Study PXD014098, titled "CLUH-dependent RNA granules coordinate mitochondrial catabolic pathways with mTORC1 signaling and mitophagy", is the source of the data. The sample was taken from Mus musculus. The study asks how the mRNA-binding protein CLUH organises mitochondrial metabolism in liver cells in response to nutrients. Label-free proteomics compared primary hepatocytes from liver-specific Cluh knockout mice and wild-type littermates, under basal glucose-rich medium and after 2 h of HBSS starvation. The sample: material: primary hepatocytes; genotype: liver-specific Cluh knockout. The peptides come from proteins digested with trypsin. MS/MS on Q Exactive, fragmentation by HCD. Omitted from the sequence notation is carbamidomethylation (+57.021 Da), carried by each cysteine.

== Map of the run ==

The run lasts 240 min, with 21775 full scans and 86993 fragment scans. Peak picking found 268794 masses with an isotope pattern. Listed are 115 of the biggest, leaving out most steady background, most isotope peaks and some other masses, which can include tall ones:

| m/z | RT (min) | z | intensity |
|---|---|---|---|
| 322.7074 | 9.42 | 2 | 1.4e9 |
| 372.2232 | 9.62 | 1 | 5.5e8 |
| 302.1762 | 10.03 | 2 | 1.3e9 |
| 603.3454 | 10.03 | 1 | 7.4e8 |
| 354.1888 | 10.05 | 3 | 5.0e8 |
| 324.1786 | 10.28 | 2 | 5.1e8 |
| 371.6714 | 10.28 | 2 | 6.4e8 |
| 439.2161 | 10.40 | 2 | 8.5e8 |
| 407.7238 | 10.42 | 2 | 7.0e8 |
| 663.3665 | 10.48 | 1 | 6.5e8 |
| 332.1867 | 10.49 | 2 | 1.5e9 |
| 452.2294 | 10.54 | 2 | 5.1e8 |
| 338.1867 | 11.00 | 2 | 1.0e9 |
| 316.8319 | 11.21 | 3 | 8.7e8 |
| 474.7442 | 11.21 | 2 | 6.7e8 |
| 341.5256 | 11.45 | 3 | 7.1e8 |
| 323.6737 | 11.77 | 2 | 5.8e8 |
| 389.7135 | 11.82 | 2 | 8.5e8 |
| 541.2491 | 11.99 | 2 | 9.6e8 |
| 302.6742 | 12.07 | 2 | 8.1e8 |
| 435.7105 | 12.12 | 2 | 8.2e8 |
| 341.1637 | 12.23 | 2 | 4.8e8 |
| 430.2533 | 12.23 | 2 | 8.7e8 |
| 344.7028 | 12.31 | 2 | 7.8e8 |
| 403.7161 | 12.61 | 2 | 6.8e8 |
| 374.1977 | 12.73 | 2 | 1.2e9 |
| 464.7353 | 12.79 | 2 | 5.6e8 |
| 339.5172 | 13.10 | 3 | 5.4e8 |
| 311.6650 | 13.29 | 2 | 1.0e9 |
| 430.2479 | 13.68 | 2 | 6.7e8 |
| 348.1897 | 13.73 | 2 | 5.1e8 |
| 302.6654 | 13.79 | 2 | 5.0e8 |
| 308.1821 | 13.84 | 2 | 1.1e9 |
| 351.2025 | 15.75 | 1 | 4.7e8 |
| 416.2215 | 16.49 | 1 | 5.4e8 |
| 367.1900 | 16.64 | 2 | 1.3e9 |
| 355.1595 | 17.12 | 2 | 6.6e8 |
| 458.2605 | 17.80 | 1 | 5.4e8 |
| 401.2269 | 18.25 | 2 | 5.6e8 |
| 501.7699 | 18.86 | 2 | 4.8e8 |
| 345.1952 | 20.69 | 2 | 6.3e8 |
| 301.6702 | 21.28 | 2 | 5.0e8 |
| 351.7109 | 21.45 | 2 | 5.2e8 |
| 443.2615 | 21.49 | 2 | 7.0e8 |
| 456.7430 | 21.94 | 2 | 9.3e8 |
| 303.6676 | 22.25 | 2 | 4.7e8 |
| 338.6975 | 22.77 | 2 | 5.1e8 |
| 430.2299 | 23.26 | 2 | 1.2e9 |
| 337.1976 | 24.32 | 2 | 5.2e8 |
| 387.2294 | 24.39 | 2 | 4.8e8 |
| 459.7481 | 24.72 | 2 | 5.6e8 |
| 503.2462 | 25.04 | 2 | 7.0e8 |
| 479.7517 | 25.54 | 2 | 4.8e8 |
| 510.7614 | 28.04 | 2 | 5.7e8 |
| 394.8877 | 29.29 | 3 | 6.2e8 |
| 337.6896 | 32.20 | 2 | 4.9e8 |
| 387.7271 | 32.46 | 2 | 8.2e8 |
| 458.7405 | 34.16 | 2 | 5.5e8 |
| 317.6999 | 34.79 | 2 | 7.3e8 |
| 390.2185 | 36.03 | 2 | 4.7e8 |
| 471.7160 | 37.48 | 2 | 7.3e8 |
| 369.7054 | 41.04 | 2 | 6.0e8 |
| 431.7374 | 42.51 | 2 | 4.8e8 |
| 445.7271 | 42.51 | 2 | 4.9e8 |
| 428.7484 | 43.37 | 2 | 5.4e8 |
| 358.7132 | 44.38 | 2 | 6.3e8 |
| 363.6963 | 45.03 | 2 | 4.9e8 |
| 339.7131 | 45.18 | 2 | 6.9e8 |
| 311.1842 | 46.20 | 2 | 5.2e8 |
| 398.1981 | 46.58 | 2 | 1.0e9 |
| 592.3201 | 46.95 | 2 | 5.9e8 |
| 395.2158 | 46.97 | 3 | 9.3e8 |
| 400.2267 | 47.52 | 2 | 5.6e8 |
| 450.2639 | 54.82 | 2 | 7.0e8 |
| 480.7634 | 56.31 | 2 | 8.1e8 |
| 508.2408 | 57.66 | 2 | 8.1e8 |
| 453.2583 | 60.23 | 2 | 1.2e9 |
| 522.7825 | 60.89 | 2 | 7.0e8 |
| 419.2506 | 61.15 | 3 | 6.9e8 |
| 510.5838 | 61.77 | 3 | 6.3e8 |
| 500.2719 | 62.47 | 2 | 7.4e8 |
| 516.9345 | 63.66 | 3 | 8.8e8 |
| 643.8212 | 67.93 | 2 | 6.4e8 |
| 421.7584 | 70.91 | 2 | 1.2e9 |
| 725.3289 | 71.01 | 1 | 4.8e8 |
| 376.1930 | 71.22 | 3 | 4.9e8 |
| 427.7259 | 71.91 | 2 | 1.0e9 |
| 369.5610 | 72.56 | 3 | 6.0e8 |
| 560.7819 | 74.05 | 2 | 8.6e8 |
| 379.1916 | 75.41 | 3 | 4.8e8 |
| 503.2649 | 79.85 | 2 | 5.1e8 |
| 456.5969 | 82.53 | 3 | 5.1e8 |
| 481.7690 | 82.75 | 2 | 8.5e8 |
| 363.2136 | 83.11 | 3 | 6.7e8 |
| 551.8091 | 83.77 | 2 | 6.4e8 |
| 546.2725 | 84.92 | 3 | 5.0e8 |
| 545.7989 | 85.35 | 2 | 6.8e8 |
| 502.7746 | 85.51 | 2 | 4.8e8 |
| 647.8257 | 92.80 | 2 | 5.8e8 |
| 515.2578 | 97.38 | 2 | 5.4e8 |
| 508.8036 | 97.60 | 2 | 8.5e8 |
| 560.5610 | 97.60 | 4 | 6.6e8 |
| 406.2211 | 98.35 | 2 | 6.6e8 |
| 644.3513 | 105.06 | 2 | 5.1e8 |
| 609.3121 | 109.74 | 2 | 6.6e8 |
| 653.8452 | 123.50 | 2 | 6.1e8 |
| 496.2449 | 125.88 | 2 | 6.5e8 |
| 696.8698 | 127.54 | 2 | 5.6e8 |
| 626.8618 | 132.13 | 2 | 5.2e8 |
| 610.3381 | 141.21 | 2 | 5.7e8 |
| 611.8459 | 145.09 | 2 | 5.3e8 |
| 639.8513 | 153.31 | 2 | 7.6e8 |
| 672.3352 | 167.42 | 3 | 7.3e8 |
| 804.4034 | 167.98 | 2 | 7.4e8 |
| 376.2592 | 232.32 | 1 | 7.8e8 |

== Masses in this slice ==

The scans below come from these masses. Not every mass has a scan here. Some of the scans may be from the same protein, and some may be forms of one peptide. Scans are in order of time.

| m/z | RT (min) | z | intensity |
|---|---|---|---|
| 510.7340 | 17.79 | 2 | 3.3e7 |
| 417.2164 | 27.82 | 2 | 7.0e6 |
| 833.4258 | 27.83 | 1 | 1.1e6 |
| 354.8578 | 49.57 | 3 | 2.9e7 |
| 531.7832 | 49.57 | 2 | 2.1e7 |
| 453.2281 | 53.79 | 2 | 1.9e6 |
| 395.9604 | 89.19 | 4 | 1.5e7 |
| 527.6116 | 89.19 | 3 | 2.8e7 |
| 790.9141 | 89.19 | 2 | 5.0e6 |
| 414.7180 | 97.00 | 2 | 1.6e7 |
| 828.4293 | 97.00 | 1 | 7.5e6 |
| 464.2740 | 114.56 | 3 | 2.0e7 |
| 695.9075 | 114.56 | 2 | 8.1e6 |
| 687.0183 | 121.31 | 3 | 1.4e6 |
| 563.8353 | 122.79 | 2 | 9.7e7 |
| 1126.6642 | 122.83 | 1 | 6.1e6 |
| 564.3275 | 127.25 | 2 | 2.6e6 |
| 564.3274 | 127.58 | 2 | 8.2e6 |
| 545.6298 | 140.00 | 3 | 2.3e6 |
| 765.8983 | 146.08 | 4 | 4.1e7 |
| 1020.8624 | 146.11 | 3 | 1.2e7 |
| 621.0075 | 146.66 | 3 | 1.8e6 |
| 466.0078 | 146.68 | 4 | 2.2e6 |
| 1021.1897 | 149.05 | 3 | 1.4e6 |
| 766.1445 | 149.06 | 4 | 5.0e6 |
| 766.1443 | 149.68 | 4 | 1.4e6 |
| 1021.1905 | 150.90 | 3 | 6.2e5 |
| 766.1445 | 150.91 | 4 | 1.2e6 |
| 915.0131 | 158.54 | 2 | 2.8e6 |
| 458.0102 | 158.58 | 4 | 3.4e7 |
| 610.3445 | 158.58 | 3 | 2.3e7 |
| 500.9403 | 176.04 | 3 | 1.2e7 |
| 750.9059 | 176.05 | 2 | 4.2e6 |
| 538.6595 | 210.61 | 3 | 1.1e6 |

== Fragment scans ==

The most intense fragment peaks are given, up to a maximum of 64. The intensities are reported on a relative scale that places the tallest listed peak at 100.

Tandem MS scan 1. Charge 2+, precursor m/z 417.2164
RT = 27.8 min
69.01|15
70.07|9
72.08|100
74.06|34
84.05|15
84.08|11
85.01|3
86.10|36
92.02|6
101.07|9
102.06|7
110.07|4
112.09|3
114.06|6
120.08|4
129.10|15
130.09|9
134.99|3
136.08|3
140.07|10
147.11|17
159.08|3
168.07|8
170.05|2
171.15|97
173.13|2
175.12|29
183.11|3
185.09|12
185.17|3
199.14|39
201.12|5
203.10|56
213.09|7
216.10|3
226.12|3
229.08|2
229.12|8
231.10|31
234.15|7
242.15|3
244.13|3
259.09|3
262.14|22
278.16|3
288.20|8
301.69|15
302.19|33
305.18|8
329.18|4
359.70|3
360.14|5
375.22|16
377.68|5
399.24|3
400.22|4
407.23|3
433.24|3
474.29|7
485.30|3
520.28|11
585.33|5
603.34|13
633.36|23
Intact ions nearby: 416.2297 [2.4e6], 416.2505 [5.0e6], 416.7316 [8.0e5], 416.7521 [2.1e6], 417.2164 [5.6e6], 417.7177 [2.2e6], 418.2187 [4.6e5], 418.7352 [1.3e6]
Fragment annotation:
immonium V	72.08
a1	74.06
immonium E-H2O	84.05
immonium K-NH3	84.08
immonium E	102.06
y1-H2O	129.10
y1-NH3	130.09
y1	147.11
a2	203.10
b2-H2O	213.09
b2	231.10
b3	360.14
y3	375.22
y4	474.29
y5-H2O	585.33
y5	603.34
Likeliest peptide: TEEVVEK
Match probability: 0.95
Protein: Cilia- and flagella-associated protein 58 (Cfap58, B2RW38)
Probably co-isolated: VVLSQASK/2 at m/z 416.25, with b2 199.14, y2 234.15, y3 305.18, y4 433.24, y5 520.28, y6 633.36

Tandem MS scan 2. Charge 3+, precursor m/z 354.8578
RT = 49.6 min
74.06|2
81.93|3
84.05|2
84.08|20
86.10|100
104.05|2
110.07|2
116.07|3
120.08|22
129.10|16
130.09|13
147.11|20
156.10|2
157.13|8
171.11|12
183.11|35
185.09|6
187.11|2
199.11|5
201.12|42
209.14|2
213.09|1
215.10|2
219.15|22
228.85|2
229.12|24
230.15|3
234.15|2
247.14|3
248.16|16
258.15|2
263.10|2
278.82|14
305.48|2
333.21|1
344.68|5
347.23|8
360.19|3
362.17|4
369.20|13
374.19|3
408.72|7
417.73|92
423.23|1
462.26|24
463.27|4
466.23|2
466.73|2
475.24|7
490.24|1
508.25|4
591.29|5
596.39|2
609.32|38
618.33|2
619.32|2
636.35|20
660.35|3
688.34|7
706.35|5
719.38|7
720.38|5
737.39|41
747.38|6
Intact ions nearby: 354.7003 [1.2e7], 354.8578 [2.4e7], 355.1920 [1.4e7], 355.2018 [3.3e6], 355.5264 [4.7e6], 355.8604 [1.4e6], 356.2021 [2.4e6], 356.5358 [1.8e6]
Fragment annotation:
y1 2+	74.06
immonium E-H2O	84.05
immonium K-NH3	84.08
immonium L/I	86.10
immonium F	120.08
y1-H2O	129.10
y1-NH3	130.09
y1	147.11
int(PT-CO)	171.11
int(DP-CO)	185.09
int(PT)	199.11
a2	201.12
int(DP)	213.09
b2	229.12
y2-H2O	258.15
y7 3+	278.82
y6-H2O 2+	360.19
y6 2+	369.20
y7-H2O 2+	408.72
y7 2+	417.73
y3	423.23
b5-H2O	466.23
y8-NH3 2+	466.73
y8 2+	475.24
int(GRFE)	490.24
y5-H2O	618.33
y5-NH3	619.32
y5	636.35
int(PTGRFE)	688.34
y6-H2O	719.38
y6	737.39
Likeliest peptide: LDPTGRFEK
Match probability: 0.99
Protein: 2,4-dienoyl-CoA reductase [(3E)-enoyl-CoA-producing], mitochondrial (Decr1, Q9CQ62)

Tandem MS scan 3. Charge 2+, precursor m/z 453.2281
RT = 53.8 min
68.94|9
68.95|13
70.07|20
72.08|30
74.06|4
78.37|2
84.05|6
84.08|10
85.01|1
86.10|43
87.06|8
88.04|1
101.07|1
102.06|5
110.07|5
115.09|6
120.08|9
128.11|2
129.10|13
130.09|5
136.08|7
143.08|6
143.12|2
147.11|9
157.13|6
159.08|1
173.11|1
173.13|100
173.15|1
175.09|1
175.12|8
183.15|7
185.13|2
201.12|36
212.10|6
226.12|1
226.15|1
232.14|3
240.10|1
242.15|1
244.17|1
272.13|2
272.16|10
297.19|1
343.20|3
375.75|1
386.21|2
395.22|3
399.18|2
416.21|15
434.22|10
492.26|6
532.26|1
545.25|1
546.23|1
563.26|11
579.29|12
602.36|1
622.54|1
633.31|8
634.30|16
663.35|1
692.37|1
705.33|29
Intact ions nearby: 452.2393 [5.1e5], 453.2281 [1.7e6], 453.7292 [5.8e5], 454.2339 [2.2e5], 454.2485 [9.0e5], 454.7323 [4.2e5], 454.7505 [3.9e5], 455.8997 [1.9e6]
Fragment annotation:
immonium E-H2O	84.05
immonium L/I	86.10
immonium E	102.06
int(AA-CO)	115.09
int(AA)	143.08
int(LA-CO)	157.13
a2	173.13
y1	175.12
int(LA)	185.13
b2	201.12
y2	232.14
a3	244.17
int(AAE)	272.13
b3	272.16
b4	343.20
y3-H2O	416.21
y3	434.22
y4-H2O	545.25
y4-NH3	546.23
y4	563.26
y5	634.30
y6	705.33
Likeliest peptide: SLAAEW(+15.99)GR
Match probability: 0.90
Protein: 2,4-dienoyl-CoA reductase [(3E)-enoyl-CoA-producing], mitochondrial (Decr1, Q9CQ62)

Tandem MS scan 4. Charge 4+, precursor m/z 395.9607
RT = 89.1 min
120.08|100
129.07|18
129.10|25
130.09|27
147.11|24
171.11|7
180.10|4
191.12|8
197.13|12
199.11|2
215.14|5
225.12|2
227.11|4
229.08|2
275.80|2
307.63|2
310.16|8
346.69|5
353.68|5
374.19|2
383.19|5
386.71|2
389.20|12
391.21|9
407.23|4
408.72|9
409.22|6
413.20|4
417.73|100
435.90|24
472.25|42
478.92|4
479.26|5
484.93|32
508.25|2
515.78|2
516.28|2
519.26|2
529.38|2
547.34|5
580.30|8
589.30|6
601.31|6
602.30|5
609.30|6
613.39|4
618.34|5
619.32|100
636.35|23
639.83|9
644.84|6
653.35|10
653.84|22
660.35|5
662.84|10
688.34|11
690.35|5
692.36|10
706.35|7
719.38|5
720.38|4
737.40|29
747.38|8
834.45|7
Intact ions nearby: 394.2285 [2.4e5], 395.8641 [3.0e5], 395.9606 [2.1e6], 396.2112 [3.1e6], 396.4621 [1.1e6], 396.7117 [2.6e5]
Against scan 2, the neutral mass is about 518.26 Da heavier. Recurring here: scan 2's y1, y5, y6 and y7 2+. Moved by the same mass: scan 2's b2 to 747.38 (b7 here).
Fragment annotation:
immonium F	120.08
b2	129.07
y1-H2O	129.10
y1-NH3	130.09
y1	147.11
int(PT-CO)	171.11
int(PT)	199.11
y5-NH3 2+	310.16
int(FSR)	391.21
y7-H2O 2+	408.72
y7-NH3 2+	409.22
y7 2+	417.73
int(SRLD)	472.25
y12 3+	484.93
y5-H2O	618.34
y5-NH3	619.32
y5	636.35
int(PTGRFE)	688.34
y6-H2O	719.38
y6	737.40
b7	747.38
y7	834.45
Likeliest peptide: GAFSRLDPTGRFEK
Match probability: 0.99
Protein: 2,4-dienoyl-CoA reductase [(3E)-enoyl-CoA-producing], mitochondrial (Decr1, Q9CQ62)

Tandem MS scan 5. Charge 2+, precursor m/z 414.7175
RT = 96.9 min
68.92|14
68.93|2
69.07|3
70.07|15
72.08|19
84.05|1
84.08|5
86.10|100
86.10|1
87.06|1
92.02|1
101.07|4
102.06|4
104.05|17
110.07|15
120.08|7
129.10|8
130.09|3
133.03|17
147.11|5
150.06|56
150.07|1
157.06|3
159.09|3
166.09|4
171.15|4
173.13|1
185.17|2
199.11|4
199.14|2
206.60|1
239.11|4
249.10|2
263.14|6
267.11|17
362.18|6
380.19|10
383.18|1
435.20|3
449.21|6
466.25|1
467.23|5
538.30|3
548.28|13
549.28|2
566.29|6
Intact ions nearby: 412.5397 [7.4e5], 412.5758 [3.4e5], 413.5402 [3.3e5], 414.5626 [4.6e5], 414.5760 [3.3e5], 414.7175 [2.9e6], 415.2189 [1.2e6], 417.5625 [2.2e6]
Fragment annotation:
immonium V	72.08
immonium E-H2O	84.05
immonium L/I	86.10
immonium E	102.06
immonium M	104.05
immonium H	110.07
y1	150.06
a2	239.11
b2-H2O	249.10
y2	263.14
b2	267.11
b3-H2O	362.18
b3	380.19
b4-H2O	449.21
b4	467.23
a5	538.30
b5-H2O	548.28
b5	566.29
Likeliest peptide: HELSVIM
Match probability: 0.90
Close rivals: HELSVLM (0.10)
Leucine and isoleucine cannot be told apart here.
Protein: Aquaporin-9 (Aqp9, Q9JJJ3)

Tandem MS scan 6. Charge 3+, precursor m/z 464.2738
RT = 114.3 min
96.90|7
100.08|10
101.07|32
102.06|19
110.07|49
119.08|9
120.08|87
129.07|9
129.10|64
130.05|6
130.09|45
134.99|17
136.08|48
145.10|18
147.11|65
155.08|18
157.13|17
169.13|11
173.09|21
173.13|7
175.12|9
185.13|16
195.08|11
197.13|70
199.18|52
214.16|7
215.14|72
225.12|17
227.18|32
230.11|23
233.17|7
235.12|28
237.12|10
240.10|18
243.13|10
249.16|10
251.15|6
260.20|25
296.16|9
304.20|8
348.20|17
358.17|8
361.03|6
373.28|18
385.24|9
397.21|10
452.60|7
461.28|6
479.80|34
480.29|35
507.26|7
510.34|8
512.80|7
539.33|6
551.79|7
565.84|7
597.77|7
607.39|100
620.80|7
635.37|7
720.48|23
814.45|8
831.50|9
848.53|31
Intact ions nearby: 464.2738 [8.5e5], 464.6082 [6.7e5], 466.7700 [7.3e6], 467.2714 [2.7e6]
Fragment annotation:
immonium Q	101.07
a1	102.06
immonium H	110.07
y1-H2O	129.10
y1-NH3	130.09
int(AT-CO)	145.10
y1	147.11
int(AT-H2O)	155.08
int(LA-CO)	157.13
int(AT)	173.09
int(LA)	185.13
int(LL-CO)	199.18
a2	215.14
b2-H2O	225.12
int(LL)	227.18
int(TQ)	230.11
int(PH)	235.12
b2	243.13
int(HL)	251.15
y2	260.20
b3-H2O	296.16
y5 2+	304.20
int(LPH)	348.20
int(TQQ)	358.17
y3	373.28
b4-H2O	397.21
y4	510.34
y9 2+	539.33
y10-H2O 2+	565.84
y5	607.39
y6	720.48
y7-NH3	831.50
y7	848.53
Likeliest peptide: ELATQQLPHLLK
Match probability: 0.99
Protein: Protein S100-A13 (S100a13, P97352)

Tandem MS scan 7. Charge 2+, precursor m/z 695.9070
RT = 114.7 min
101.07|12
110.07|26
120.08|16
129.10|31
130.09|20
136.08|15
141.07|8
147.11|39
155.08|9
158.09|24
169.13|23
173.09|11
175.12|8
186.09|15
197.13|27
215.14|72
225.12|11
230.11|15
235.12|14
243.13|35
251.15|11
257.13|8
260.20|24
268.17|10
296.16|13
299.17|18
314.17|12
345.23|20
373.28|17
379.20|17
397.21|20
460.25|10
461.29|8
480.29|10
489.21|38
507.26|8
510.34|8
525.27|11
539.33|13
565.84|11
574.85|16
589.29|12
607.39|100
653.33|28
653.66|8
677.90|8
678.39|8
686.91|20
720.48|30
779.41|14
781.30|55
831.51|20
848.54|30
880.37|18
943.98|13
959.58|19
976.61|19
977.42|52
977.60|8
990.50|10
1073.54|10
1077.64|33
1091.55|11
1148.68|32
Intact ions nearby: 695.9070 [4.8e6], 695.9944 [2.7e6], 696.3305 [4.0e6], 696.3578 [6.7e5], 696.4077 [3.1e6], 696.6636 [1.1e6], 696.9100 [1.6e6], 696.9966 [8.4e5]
The same neutral mass as scan 6, at another charge and at about the same time. Recurring here: scan 6's y1, y2, y3, y4, y5, y6, y7 and y9 2+.
Fragment annotation:
immonium Q	101.07
immonium H	110.07
y1-H2O	129.10
y1-NH3	130.09
y1	147.11
int(AT-H2O)	155.08
int(AT)	173.09
a2	215.14
b2-H2O	225.12
int(TQ)	230.11
int(PH)	235.12
b2	243.13
int(HL)	251.15
int(QQ)	257.13
y2	260.20
b3-H2O	296.16
b3	314.17
y3	373.28
b4-H2O	397.21
int(LPHL)	461.29
y4	510.34
b5-H2O	525.27
y9 2+	539.33
y10-H2O 2+	565.84
y10 2+	574.85
y5	607.39
b6-H2O	653.33
precursor-H2O 2+	686.91
y6	720.48
y7-NH3	831.51
y7	848.54
y8-NH3	959.58
y8	976.61
y9	1077.64
y10	1148.68
Likeliest peptide: ELATQQLPHLLK
Match probability: 0.99
Protein: Protein S100-A13 (S100a13, P97352)

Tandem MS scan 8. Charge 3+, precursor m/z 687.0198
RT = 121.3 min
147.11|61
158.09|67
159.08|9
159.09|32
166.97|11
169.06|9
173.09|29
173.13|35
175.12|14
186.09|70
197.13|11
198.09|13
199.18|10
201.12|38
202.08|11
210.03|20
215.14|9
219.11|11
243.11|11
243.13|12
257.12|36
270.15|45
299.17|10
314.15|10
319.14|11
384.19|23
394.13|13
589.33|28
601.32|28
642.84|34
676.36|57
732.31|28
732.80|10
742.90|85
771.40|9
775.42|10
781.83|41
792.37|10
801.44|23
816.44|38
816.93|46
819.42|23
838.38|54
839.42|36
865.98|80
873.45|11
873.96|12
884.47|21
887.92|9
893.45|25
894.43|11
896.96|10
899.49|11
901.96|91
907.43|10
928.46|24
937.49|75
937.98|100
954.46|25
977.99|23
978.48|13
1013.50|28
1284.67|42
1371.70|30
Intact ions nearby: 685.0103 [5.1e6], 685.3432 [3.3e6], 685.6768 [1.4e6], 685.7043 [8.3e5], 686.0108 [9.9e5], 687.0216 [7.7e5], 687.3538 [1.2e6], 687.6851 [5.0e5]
Fragment annotation:
y1	147.11
a2	158.09
immonium W	159.09
b2-NH3	169.06
int(IS-CO)	173.13
b2	186.09
int(LT-H2O)	197.13
int(IS)	201.12
int(LT)	215.14
int(AGN)	243.11
b3	257.12
b4	314.15
int(GNF)	319.14
y5	601.32
y11 2+	642.84
y13 2+	742.90
y14 2+	816.44
y14 2+ 13C	816.93
y15 2+	873.45
y16-NH3 2+	893.45
y16 2+	901.96
y17 2+	937.49
y17 2+ 13C	937.98
y11	1284.67
y12	1371.70
Likeliest peptide: NAAGNFISPSERLTPNGWK
Match probability: 0.99
Protein: 2,4-dienoyl-CoA reductase [(3E)-enoyl-CoA-producing], mitochondrial (Decr1, Q9CQ62)

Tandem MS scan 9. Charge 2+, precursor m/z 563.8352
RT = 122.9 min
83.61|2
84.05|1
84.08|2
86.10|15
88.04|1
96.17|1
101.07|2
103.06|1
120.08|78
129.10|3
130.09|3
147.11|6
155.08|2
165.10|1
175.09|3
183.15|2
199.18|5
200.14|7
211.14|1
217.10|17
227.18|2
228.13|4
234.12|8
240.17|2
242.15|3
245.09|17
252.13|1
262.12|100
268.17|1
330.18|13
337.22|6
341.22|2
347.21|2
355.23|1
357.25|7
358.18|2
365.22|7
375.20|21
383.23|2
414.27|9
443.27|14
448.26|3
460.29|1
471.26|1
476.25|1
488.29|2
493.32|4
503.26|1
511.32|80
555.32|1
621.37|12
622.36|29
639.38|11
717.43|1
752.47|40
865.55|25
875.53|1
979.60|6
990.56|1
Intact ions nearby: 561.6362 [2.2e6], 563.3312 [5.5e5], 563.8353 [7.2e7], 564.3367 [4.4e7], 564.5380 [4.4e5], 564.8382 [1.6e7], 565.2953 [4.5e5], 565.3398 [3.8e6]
Fragment annotation:
immonium Q-NH3	84.05
immonium K-NH3	84.08
immonium L/I	86.10
immonium Q	101.07
immonium F	120.08
y1-H2O	129.10
y1-NH3	130.09
y1	147.11
int(PG)	155.08
int(PI-CO)	183.15
int(II-CO)	199.18
int(NI-CO)	200.14
int(PI)	211.14
int(II)	227.18
int(NI)	228.13
a2	234.12
int(IQ)	242.15
b2-NH3	245.09
int(PGP)	252.13
b2	262.12
int(GPI)	268.17
int(NII)	341.22
a3	347.21
int(IIQ)	355.23
y3	357.25
b3-NH3	358.18
int(PGPI)	365.22
b3	375.20
y4	414.27
a4	460.29
b4-NH3	471.26
b4	488.29
y5	511.32
precursor-NH3 2+	555.32
y6-NH3	622.36
y6	639.38
y7	752.47
y8	865.55
y9	979.60
Likeliest peptide: FNIIQPGPIK
Match probability: 0.99
Protein: 2,4-dienoyl-CoA reductase [(3E)-enoyl-CoA-producing], mitochondrial (Decr1, Q9CQ62)

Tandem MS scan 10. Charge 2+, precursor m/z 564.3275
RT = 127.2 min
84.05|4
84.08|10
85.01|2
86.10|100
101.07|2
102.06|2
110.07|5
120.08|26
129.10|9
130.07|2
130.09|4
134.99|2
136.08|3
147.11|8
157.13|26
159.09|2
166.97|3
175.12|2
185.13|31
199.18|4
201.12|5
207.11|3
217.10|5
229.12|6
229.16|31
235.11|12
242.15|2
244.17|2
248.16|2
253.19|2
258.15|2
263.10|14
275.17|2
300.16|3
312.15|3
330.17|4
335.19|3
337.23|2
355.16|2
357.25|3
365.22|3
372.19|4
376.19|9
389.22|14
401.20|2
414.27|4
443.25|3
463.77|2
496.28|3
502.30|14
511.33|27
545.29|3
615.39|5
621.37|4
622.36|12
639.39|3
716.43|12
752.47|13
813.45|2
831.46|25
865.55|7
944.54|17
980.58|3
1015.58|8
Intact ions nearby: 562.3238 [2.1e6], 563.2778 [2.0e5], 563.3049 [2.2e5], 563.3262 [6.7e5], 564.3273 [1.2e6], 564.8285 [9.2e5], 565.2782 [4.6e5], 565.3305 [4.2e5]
Compared with scan 9, this peptide measures about 0.98 Da heavier. Recurring here: scan 9's y1, y3, y4, y5, y6, y7 and y8. Shifted by that mass: scan 9's b2 to 263.10, b3 to 376.19, y9 to 980.58.
Fragment annotation:
immonium Q-NH3	84.05
immonium K-NH3	84.08
immonium L/I	86.10
immonium Q	101.07
immonium F	120.08
y1-H2O	129.10
y1-NH3	130.09
y1	147.11
int(N(+0.98)I-CO)	201.12
int(N(+0.98)I)	229.12
a2	235.11
int(IQ)	242.15
b2	263.10
y3	357.25
int(PGPI)	365.22
b3	376.19
y4	414.27
y5	511.33
y6-NH3	622.36
y6	639.39
y7	752.47
y8	865.55
y9	980.58
Likeliest peptide: FN(+0.98)IIQPGPIK
Match probability: 0.99
Protein: 2,4-dienoyl-CoA reductase [(3E)-enoyl-CoA-producing], mitochondrial (Decr1, Q9CQ62)

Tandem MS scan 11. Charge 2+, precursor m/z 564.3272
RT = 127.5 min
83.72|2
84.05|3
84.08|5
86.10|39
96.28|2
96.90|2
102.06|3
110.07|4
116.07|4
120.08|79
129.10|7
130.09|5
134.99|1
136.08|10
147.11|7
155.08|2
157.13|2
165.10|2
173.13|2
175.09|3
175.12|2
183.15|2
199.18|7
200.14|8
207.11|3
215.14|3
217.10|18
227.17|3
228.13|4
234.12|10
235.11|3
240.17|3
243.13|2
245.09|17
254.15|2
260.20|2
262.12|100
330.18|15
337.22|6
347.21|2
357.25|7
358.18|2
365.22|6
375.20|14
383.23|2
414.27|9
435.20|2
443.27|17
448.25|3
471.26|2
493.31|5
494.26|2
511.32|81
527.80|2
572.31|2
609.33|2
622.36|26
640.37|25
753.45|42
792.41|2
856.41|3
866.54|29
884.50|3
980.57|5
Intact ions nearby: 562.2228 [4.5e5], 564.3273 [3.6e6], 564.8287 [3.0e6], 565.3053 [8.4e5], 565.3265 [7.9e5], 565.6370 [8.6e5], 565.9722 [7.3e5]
The same precursor as scan 10 and at about the same time. A modification may sit on another residue here, which would move the fragments between the two sites. The peaks in common include that scan's y1, y3, y4, y5 and y9.
Fragment annotation:
immonium K-NH3	84.08
immonium L/I	86.10
immonium F	120.08
y1-H2O	129.10
y1-NH3	130.09
y1	147.11
int(PG)	155.08
int(II-CO)	199.18
int(NI-CO)	200.14
int(IQ(+0.98)-CO)	215.14
int(II)	227.17
int(NI)	228.13
a2	234.12
int(IQ(+0.98))	243.13
b2-NH3	245.09
y2	260.20
b2	262.12
a3	347.21
y3	357.25
b3-NH3	358.18
int(PGPI)	365.22
b3	375.20
y4	414.27
b4-NH3	471.26
y5	511.32
y6	640.37
y7	753.45
y8	866.54
y9	980.57
Likeliest peptide: FNIIQ(+0.98)PGPIK
Match probability: 0.99
Protein: 2,4-dienoyl-CoA reductase [(3E)-enoyl-CoA-producing], mitochondrial (Decr1, Q9CQ62)

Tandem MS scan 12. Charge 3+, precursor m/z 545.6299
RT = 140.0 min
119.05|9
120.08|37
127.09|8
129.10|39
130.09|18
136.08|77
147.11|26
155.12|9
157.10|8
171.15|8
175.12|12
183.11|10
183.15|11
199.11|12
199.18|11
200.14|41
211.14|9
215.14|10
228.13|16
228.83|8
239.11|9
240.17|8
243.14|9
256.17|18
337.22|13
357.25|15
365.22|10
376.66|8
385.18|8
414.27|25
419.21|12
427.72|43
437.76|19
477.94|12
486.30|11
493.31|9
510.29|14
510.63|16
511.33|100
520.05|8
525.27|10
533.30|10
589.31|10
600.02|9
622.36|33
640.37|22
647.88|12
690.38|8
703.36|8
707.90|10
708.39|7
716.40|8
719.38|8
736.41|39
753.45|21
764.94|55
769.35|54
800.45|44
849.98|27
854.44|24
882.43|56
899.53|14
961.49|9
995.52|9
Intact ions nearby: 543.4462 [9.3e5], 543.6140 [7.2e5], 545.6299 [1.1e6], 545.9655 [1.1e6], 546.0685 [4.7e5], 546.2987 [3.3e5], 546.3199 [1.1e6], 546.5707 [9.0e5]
Relative to scan 10, the neutral mass is about 507.23 Da heavier. The peaks in common include scan 10's y1, y3, y4 and y5.
Fragment annotation:
immonium F	120.08
y1-H2O	129.10
y1-NH3	130.09
immonium Y	136.08
y1	147.11
int(PI-CO)	183.15
int(NI-CO)	200.14
int(PI)	211.14
int(IQ(+0.98)-CO)	215.14
int(NI)	228.13
int(IQ(+0.98))	243.14
y5 2+	256.17
y3	357.25
int(PGPI)	365.22
b6-NH3 2+	376.66
b6 2+	385.18
y4	414.27
y5	511.33
y6	640.37
y12 2+	707.90
y13 2+	736.41
y7	753.45
b6	769.35
a7	854.44
b7	882.43
b8	995.52
Likeliest peptide: YGMRFNIIQ(+0.98)PGPIK
Match probability: 0.99
Protein: 2,4-dienoyl-CoA reductase [(3E)-enoyl-CoA-producing], mitochondrial (Decr1, Q9CQ62)

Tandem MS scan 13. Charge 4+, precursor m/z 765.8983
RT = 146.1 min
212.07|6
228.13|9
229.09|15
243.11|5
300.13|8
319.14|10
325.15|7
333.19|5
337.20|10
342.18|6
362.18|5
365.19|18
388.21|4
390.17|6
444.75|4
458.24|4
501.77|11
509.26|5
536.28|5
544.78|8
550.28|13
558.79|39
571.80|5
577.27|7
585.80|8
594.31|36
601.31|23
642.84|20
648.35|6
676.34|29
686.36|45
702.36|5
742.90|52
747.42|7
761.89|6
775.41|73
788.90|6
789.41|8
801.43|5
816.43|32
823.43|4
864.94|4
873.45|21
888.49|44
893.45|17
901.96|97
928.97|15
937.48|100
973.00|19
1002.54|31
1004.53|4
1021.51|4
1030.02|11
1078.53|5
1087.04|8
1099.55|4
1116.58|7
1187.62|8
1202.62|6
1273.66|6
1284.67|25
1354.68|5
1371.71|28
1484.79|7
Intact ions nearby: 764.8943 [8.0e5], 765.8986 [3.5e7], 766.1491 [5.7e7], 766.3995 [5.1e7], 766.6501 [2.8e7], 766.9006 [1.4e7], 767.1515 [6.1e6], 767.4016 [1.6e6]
Compared with scan 8, this peptide measures about 1001.53 Da heavier. Shared peaks include that scan's y5, y11, y11 2+, y12, y13 2+, y14 2+, y15 2+ and y16 2+. Shifted by that mass: that scan's b2 to 1187.62 (b12 here).
Fragment annotation:
b3	228.13
int(NN)	229.09
int(AGN)	243.11
int(NNA)	300.13
int(GNF)	319.14
y2	333.19
a4	337.20
int(INN)	342.18
b4	365.19
b8 2+	388.21
b9 2+	444.75
b10 2+	501.77
b11-NH3 2+	550.28
b11 2+	558.79
b6	577.27
b12-NH3 2+	585.80
b12 2+	594.31
y5	601.31
y11 2+	642.84
a7	648.35
b7	676.34
y12 2+	686.36
y6	702.36
y13 2+	742.90
a8	747.42
b8	775.41
b16 2+	788.90
y14 2+	816.43
y15-NH3 2+	864.94
y15 2+	873.45
b9	888.49
y16-NH3 2+	893.45
y16 2+	901.96
b19-NH3 2+	928.97
b19 2+	937.48
y18 2+	973.00
b10	1002.54
y19-NH3 2+	1021.51
y19 2+	1030.02
y20-NH3 2+	1078.53
y20 2+	1087.04
b11-NH3	1099.55
b11	1116.58
b12	1187.62
y11	1284.67
y12-NH3	1354.68
y12	1371.71
y13	1484.79
Likeliest peptide: VAGHPDVVINNAAGNFISPSERLTPNGWK
Match probability: 0.99
Protein: 2,4-dienoyl-CoA reductase [(3E)-enoyl-CoA-producing], mitochondrial (Decr1, Q9CQ62)

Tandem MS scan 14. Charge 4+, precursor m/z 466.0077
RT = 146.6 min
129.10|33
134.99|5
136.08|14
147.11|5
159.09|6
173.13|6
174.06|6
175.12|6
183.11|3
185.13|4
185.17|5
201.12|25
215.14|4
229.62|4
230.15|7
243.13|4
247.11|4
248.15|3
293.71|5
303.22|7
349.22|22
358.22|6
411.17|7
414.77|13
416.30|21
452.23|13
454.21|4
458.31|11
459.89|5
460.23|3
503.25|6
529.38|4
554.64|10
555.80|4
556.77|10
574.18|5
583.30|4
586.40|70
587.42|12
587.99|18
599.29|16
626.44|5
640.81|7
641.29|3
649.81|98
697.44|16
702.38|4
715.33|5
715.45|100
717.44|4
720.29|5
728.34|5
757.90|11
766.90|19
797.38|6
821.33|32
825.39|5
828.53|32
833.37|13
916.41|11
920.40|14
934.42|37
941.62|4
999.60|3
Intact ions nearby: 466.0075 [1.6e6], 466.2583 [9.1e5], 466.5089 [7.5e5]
Fragment annotation:
y1-H2O	129.10
y1	147.11
immonium W	159.09
a2	173.13
b2-H2O	183.11
b2	201.12
int(IE-CO)	215.14
int(TK)	230.15
int(IE)	243.13
y5 2+	293.71
y2	303.22
y6-H2O 2+	349.22
y6 2+	358.22
y7 2+	414.77
y3	416.30
y4	529.38
y5	586.40
y14 3+	587.99
y6-H2O	697.44
y11 2+	702.38
y6	715.45
y12-H2O 2+	757.90
y12 2+	766.90
y7	828.53
b7	920.40
y8	941.62
Likeliest peptide: VTKEEW(+31.99)DIIEGLIRK
Match probability: 0.85
Protein: 2,4-dienoyl-CoA reductase [(3E)-enoyl-CoA-producing], mitochondrial (Decr1, Q9CQ62)

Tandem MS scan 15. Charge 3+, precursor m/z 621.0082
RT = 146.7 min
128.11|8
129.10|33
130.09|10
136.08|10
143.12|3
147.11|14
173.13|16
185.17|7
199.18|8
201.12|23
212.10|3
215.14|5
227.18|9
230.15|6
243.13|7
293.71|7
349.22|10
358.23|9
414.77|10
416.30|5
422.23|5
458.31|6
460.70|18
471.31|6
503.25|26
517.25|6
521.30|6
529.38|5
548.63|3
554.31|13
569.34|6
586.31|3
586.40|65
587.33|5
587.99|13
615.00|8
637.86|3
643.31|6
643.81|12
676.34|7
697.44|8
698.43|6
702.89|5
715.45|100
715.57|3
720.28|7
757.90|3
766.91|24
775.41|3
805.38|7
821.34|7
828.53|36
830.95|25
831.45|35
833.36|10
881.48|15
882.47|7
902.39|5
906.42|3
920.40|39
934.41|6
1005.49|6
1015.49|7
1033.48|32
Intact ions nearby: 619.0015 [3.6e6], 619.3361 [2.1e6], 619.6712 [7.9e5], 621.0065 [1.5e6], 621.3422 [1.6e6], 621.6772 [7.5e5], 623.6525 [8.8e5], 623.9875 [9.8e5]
Same neutral mass as scan 14, in a different charge state and at about the same time. Recurring here: scan 14's y5, y5 2+, y6, y6 2+, y7, y7 2+, y12 2+ and y14 3+.
Fragment annotation:
y1-H2O	129.10
y1-NH3	130.09
y1	147.11
a2	173.13
int(II-CO)	199.18
b2	201.12
int(IE-CO)	215.14
int(II)	227.18
int(TK)	230.15
int(IE)	243.13
y5 2+	293.71
y6-H2O 2+	349.22
y6 2+	358.23
y7 2+	414.77
y3	416.30
b7 2+	460.70
y8 2+	471.31
b8 2+	517.25
y4	529.38
y13 3+	554.31
y5	586.40
y14 3+	587.99
precursor-H2O 3+	615.00
y10 2+	637.86
y6-H2O	697.44
y6	715.45
y12-H2O 2+	757.90
y12 2+	766.91
b6	805.38
y7	828.53
y13 2+	830.95
y13 2+ 13C	831.45
y14 2+	881.48
b7-H2O	902.39
b7	920.40
a8	1005.49
b8	1033.48
Likeliest peptide: VTKEEW(+31.99)DIIEGLIRK
Match probability: 0.90
Protein: 2,4-dienoyl-CoA reductase [(3E)-enoyl-CoA-producing], mitochondrial (Decr1, Q9CQ62)

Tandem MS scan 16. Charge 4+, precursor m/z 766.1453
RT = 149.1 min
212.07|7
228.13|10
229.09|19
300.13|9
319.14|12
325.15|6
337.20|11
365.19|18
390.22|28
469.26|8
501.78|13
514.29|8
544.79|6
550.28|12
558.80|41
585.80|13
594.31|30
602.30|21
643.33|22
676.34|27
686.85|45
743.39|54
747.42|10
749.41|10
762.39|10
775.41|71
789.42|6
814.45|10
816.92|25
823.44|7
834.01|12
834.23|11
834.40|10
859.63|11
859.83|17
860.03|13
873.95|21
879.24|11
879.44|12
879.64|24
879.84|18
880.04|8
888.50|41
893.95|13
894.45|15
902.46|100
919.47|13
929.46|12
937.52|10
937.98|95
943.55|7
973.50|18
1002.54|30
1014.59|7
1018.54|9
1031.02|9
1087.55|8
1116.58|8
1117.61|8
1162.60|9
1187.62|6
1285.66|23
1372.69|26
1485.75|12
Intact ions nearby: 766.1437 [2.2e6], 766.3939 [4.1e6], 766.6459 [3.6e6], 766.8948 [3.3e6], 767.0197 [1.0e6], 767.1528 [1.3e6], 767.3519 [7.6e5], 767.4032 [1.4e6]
Relative to scan 13, this peptide measures about 0.99 Da heavier. Recurring here: scan 13's b8, b9, b10, b10 2+, b11, b11 2+, b12 and b12 2+. Moved by the same mass, divided by the ion's charge: that scan's y5 to 602.30, y11 to 1285.66, y11 2+ to 643.33, y12 to 1372.69, y12 2+ to 686.85.
Fragment annotation:
b3	228.13
int(NN)	229.09
int(NNA)	300.13
int(GNF)	319.14
a4	337.20
b4	365.19
y3	390.22
b10 2+	501.78
b11-NH3 2+	550.28
b11 2+	558.80
b12-NH3 2+	585.80
b12 2+	594.31
y5	602.30
y11 2+	643.33
b7	676.34
y12 2+	686.85
y13 2+	743.39
a8	747.42
b8	775.41
y14 2+	816.92
y15 2+	873.95
b9	888.50
y16-NH3 2+	893.95
y16-NH3 2+ 13C	894.45
y16 2+	902.46
y17-NH3 2+	929.46
y17 2+	937.98
y18 2+	973.50
b10	1002.54
b11	1116.58
b12	1187.62
y11	1285.66
y12	1372.69
Likeliest peptide: VAGHPDVVINNAAGNFISPSERLTPN(+0.98)GWK
Match probability: 0.98
Protein: 2,4-dienoyl-CoA reductase [(3E)-enoyl-CoA-producing], mitochondrial (Decr1, Q9CQ62)

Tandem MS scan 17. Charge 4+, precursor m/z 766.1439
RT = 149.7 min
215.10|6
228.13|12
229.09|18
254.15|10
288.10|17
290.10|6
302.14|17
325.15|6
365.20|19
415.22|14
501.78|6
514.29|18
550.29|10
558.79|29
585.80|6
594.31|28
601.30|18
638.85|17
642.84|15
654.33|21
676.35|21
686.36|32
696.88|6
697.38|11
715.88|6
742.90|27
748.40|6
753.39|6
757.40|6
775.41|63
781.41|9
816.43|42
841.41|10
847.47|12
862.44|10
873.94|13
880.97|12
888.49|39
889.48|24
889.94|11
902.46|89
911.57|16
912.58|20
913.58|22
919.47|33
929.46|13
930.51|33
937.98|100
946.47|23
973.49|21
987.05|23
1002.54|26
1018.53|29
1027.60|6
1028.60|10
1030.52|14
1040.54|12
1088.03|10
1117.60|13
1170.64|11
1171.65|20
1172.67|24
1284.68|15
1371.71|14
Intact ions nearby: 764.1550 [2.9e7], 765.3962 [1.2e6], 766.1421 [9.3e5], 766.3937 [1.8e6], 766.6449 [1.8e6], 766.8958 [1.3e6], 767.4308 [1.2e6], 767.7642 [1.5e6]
Same precursor as scan 16. A modification may sit on another residue here, which would move the fragments between the two sites. Recurring here: scan 16's b9, b10, b10 2+, b11 2+, b12 2+, y15 2+, y16 2+ and y18 2+.
Fragment annotation:
int(DV)	215.10
b3	228.13
int(NN)	229.09
b4	365.20
b10 2+	501.78
b11-NH3 2+	550.29
b11 2+	558.79
b12-NH3 2+	585.80
b12 2+	594.31
y11 2+	642.84
b7	676.35
y12 2+	686.36
y13 2+	742.90
b8-H2O	757.40
b8	775.41
y14 2+	816.43
y15 2+	873.94
b9	888.49
y16 2+	902.46
b19-NH3 2+	929.46
b19 2+	937.98
y18 2+	973.49
b10	1002.54
y19 2+	1030.52
y11	1284.68
y12	1371.71
Likeliest peptide: VAGHPDVVINNAAGN(+0.98)FISPSERLTPNGWK
Match probability: 0.98
Protein: 2,4-dienoyl-CoA reductase [(3E)-enoyl-CoA-producing], mitochondrial (Decr1, Q9CQ62)

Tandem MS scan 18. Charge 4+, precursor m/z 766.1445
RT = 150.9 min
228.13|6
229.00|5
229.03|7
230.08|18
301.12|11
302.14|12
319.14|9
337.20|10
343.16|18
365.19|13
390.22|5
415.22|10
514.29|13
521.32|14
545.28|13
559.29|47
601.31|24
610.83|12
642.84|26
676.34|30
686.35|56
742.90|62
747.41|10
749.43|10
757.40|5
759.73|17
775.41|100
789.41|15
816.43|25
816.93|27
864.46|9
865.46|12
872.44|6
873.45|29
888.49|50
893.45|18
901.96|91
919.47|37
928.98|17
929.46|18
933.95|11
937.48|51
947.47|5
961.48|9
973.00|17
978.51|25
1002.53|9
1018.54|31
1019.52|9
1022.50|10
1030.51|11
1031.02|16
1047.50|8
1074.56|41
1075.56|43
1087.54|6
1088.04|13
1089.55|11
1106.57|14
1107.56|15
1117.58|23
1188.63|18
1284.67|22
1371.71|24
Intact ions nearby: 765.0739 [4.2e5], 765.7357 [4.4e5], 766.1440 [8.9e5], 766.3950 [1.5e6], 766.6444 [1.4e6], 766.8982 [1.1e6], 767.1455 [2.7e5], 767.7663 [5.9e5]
Same precursor as scan 17. A modification may sit on another residue here, which would move the fragments between the two sites. Shared peaks include scan 17's b10, y11, y11 2+, y12, y12 2+, y13 2+, y14 2+ and y19 2+.
Fragment annotation:
b3	228.13
int(NN(+0.98))	230.08
int(NN(+0.98)A)	301.12
int(GNF)	319.14
a4	337.20
int(INN(+0.98))	343.16
b4	365.19
y3	390.22
b11 2+	559.29
y5	601.31
y11 2+	642.84
b7	676.34
y12 2+	686.35
y13 2+	742.90
b8-H2O	757.40
b8	775.41
y14 2+	816.43
y14 2+ 13C	816.93
y15-H2O 2+	864.46
y15 2+	873.45
b9	888.49
y16-NH3 2+	893.45
y16 2+	901.96
b19-NH3 2+	929.46
y17 2+	937.48
y18 2+	973.00
b10	1002.53
y19 2+	1030.51
y19 2+ 13C	1031.02
y20 2+	1087.54
y20 2+ 13C	1088.04
y11	1284.67
y12	1371.71
Likeliest peptide: VAGHPDVVINN(+0.98)AAGNFISPSERLTPNGWK
Match probability: 0.98
Protein: 2,4-dienoyl-CoA reductase [(3E)-enoyl-CoA-producing], mitochondrial (Decr1, Q9CQ62)

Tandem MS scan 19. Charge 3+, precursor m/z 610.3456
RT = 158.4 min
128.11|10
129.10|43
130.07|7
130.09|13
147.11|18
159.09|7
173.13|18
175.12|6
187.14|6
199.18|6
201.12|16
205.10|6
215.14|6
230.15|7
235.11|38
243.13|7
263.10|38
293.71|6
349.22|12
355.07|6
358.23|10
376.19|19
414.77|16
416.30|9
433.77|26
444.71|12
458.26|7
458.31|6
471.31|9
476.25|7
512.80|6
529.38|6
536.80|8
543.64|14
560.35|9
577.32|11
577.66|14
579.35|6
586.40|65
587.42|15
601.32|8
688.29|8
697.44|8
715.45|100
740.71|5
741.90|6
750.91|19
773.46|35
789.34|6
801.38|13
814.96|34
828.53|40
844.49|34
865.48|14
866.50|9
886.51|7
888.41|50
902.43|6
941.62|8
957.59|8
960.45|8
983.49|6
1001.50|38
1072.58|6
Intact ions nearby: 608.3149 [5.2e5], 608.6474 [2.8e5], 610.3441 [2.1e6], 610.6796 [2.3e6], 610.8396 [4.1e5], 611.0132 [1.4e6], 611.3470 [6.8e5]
Relative to scan 14, this peptide measures about 31.99 Da lighter. Recurring here: that scan's y4, y5, y5 2+, y6, y6 2+, y7, y7 2+ and y8. Moved by the same mass, divided by the ion's charge: scan 14's b7 to 888.41, y12 2+ to 750.91, y14 3+ to 577.32.
Fragment annotation:
y1-H2O	129.10
y1-NH3	130.09
y1	147.11
immonium W	159.09
a2	173.13
b2	201.12
int(IE-CO)	215.14
int(TK)	230.15
int(IE)	243.13
y5 2+	293.71
y6-H2O 2+	349.22
y6 2+	358.23
y7 2+	414.77
y3	416.30
b7 2+	444.71
b4	458.26
y8 2+	471.31
y4	529.38
y13 3+	543.64
y14 3+	577.32
y14 3+ 13C	577.66
y5	586.40
y6-H2O	697.44
y6	715.45
y12-H2O 2+	741.90
y12 2+	750.91
y13 2+	814.96
y7	828.53
y14 2+	865.48
b7	888.41
y8	941.62
b8-H2O	983.49
b8	1001.50
Likeliest peptide: VTKEEWDIIEGLIRK
Match probability: 0.99
Protein: 2,4-dienoyl-CoA reductase [(3E)-enoyl-CoA-producing], mitochondrial (Decr1, Q9CQ62)

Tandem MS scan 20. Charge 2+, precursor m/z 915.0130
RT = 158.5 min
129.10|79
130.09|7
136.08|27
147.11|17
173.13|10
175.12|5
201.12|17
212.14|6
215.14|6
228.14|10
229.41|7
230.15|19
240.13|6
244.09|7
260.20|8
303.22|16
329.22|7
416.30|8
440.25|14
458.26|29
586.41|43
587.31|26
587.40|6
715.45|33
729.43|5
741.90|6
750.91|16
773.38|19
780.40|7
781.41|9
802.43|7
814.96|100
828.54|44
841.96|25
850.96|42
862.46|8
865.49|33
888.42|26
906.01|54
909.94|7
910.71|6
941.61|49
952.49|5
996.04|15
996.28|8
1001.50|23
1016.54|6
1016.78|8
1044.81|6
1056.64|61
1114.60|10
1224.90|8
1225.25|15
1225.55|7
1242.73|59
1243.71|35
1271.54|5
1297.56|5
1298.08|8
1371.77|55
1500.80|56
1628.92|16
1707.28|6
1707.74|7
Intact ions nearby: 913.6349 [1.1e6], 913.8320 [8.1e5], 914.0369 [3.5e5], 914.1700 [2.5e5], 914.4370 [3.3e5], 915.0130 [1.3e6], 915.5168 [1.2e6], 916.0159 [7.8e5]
The same neutral mass as scan 19, in a different charge state and at about the same time. Recurring here: that scan's y3, y5, y6, y7, y8, y12 2+, y13 2+ and y14 2+.
Fragment annotation:
y1-H2O	129.10
y1-NH3	130.09
y1	147.11
a2	173.13
b2	201.12
int(TK-H2O)	212.14
int(TK)	230.15
y2	303.22
b3	329.22
y3	416.30
b4-H2O	440.25
b4	458.26
y5	586.41
b5	587.31
y6	715.45
y12-H2O 2+	741.90
y12 2+	750.91
b6	773.38
y13 2+	814.96
y7	828.54
b14 2+	841.96
y14 2+	865.49
b7	888.42
precursor-H2O 2+	906.01
y8	941.61
b8	1001.50
y9	1056.64
y10	1242.73
y11	1371.77
y12	1500.80
y13	1628.92
Likeliest peptide: VTKEEWDIIEGLIRK
Match probability: 0.99
Protein: 2,4-dienoyl-CoA reductase [(3E)-enoyl-CoA-producing], mitochondrial (Decr1, Q9CQ62)

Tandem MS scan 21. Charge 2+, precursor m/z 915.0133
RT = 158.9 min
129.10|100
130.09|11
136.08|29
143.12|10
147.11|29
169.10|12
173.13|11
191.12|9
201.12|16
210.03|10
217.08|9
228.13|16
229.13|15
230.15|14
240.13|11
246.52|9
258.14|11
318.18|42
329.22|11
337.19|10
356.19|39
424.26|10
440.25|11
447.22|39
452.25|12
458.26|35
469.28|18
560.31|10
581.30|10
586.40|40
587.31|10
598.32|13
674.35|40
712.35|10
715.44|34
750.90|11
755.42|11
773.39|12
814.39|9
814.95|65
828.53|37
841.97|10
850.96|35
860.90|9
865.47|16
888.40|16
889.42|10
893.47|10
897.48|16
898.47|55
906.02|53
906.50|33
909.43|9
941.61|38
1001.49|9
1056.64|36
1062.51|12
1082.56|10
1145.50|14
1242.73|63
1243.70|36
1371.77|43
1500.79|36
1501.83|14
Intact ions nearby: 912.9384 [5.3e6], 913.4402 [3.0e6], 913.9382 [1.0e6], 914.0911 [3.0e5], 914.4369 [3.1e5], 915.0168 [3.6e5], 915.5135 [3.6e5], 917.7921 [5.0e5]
The same precursor as scan 20 and at about the same time. The peaks in common include scan 20's y8, y9, y10, y11, y12, y12 2+, y13 2+ and y14 2+.
Fragment annotation:
y1-H2O	129.10
y1-NH3	130.09
y1	147.11
a2	173.13
b2	201.12
int(TK)	230.15
int(KE-H2O)	240.13
int(KE)	258.14
b3	329.22
b4-H2O	440.25
b4	458.26
y5	586.40
b5	587.31
y6	715.44
y12 2+	750.90
b6	773.39
y13 2+	814.95
y7	828.53
b14 2+	841.97
y14 2+	865.47
b7	888.40
precursor-H2O 2+	906.02
precursor-NH3 2+	906.50
y8	941.61
b8	1001.49
y9	1056.64
y10	1242.73
y11	1371.77
y12	1500.79
Likeliest peptide: VTKEEWDIIEGLIRK
Match probability: 0.99
Protein: 2,4-dienoyl-CoA reductase [(3E)-enoyl-CoA-producing], mitochondrial (Decr1, Q9CQ62)

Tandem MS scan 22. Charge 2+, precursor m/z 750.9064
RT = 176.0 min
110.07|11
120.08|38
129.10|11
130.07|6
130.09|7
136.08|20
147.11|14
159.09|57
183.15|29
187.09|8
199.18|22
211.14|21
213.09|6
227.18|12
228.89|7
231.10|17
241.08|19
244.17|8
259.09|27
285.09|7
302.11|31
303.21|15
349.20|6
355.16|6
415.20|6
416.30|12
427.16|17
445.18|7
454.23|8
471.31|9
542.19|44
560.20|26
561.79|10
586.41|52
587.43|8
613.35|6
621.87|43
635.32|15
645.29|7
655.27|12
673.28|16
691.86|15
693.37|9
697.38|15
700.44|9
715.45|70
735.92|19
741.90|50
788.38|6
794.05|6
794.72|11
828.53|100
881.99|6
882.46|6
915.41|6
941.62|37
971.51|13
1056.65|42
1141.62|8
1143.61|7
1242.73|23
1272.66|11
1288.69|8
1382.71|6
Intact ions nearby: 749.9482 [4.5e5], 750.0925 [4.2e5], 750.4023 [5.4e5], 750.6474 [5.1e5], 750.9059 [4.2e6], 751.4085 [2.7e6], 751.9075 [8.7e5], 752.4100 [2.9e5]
Compared with scan 20, this peptide measures about 328.21 Da lighter. The peaks in common include scan 20's y2, y3, y5, y6, y7, y8, y9 and y10. Moved by the same mass: that scan's b5 to 259.09 (b2 here), b6 to 445.18 (b3 here), b7 to 560.20 (b4 here), b8 to 673.28 (b5 here).
Fragment annotation:
y1-H2O	129.10
y1-NH3	130.09
y1	147.11
immonium W	159.09
int(II-CO)	199.18
int(II)	227.18
a2	231.10
b2-H2O	241.08
b2	259.09
int(WD)	302.11
y2	303.21
int(WDI)	415.20
y3	416.30
b3-H2O	427.16
b3	445.18
y8 2+	471.31
b4-H2O	542.19
b4	560.20
y5	586.41
y10-NH3 2+	613.35
y10 2+	621.87
a5	645.29
b5-H2O	655.27
b5	673.28
y6	715.45
precursor-H2O 2+	741.90
y7	828.53
b7	915.41
y8	941.62
y9	1056.65
y10	1242.73
Likeliest peptide: EEWDIIEGLIRK
Match probability: 0.99
Protein: 2,4-dienoyl-CoA reductase [(3E)-enoyl-CoA-producing], mitochondrial (Decr1, Q9CQ62)

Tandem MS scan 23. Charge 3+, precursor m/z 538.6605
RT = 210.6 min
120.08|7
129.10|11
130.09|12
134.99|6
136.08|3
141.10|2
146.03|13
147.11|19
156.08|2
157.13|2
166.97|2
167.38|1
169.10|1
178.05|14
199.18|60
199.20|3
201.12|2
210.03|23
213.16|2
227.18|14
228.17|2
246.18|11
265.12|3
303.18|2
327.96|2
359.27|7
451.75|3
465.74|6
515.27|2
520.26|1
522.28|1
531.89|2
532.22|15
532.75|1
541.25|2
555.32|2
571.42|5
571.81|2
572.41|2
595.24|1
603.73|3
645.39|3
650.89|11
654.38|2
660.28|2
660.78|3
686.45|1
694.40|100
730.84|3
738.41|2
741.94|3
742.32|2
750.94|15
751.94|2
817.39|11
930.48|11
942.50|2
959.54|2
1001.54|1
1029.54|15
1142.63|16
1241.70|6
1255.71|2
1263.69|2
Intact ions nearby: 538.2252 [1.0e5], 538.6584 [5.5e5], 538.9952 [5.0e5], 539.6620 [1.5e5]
Fragment annotation:
immonium F	120.08
y1-H2O	129.10
y1-NH3	130.09
y1	147.11
a2	199.18
int(IS)	201.12
int(LV)	213.16
b2	227.18
y2-H2O	228.17
y2	246.18
y3	359.27
b9 2+	522.28
y5	571.42
y11 2+	650.89
y6	686.45
y12 2+	694.40
y13-H2O 2+	741.94
y13 2+	750.94
b11	1255.71
Likeliest peptide: LISPRDFVDLVLVK
Match probability: 0.99
Protein: StAR-related lipid transfer protein 5 (Stard5, Q9EPQ7)

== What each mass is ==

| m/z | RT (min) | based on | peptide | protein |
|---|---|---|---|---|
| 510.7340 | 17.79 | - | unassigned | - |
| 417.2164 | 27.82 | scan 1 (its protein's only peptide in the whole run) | TEEVVEK | Cfap58 (rests on one peptide) |
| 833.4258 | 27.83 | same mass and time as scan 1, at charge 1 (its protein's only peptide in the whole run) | TEEVVEK | Cfap58 (rests on one peptide) |
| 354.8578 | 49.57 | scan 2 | LDPTGRFEK | Decr1 |
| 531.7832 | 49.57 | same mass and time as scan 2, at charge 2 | LDPTGRFEK | Decr1 |
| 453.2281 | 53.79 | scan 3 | SLAAEW(+15.99)GR | Decr1 |
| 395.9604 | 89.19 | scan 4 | GAFSRLDPTGRFEK | Decr1 |
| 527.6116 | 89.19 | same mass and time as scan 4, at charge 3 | GAFSRLDPTGRFEK | Decr1 |
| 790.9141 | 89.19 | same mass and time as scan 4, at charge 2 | GAFSRLDPTGRFEK | Decr1 |
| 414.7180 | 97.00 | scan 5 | HELSVIM | Aqp9 |
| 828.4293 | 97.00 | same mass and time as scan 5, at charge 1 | HELSVIM | Aqp9 |
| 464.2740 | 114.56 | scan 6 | ELATQQLPHLLK | S100a13 |
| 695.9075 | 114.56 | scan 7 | ELATQQLPHLLK | S100a13 |
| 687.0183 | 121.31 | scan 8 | NAAGNFISPSERLTPNGWK | Decr1 |
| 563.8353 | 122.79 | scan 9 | FNIIQPGPIK | Decr1 |
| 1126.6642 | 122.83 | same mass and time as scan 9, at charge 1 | FNIIQPGPIK | Decr1 |
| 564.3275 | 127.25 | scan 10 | FN(+0.98)IIQPGPIK | Decr1 |
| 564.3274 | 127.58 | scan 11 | FNIIQ(+0.98)PGPIK | Decr1 |
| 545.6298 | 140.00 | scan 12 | YGMRFNIIQ(+0.98)PGPIK | Decr1 |
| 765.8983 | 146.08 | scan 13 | VAGHPDVVINNAAGNFISPSERLTPNGWK | Decr1 |
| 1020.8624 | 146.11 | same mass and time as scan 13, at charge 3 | VAGHPDVVINNAAGNFISPSERLTPNGWK | Decr1 |
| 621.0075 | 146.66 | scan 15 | VTKEEW(+31.99)DIIEGLIRK | Decr1 |
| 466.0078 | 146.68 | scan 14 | VTKEEW(+31.99)DIIEGLIRK | Decr1 |
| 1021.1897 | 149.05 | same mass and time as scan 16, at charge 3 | VAGHPDVVINNAAGNFISPSERLTPN(+0.98)GWK | Decr1 |
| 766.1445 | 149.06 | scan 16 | VAGHPDVVINNAAGNFISPSERLTPN(+0.98)GWK | Decr1 |
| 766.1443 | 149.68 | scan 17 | VAGHPDVVINNAAGN(+0.98)FISPSERLTPNGWK | Decr1 |
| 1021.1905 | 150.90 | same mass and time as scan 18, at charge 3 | VAGHPDVVINN(+0.98)AAGNFISPSERLTPNGWK | Decr1 |
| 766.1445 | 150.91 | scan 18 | VAGHPDVVINN(+0.98)AAGNFISPSERLTPNGWK | Decr1 |
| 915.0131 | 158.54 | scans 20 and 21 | VTKEEWDIIEGLIRK | Decr1 |
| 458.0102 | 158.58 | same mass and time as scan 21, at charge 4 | VTKEEWDIIEGLIRK | Decr1 |
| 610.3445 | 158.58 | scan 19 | VTKEEWDIIEGLIRK | Decr1 |
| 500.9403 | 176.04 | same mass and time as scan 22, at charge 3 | EEWDIIEGLIRK | Decr1 |
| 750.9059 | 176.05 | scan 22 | EEWDIIEGLIRK | Decr1 |
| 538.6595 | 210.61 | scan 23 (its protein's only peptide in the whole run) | LISPRDFVDLVLVK | Stard5 (rests on one peptide) |

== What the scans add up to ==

- Scans 2, 3, 4, 8, 9, 10, 11, 12, 13, 14, 15, 16, 17, 18, 19, 20, 21 and 22: 9 peptides of 2,4-dienoyl-CoA reductase [(3E)-enoyl-CoA-producing], mitochondrial (Decr1, Q9CQ62). These scans cover residues 134-162, 223-244, 247-260 and 317-331 of its 335 residues.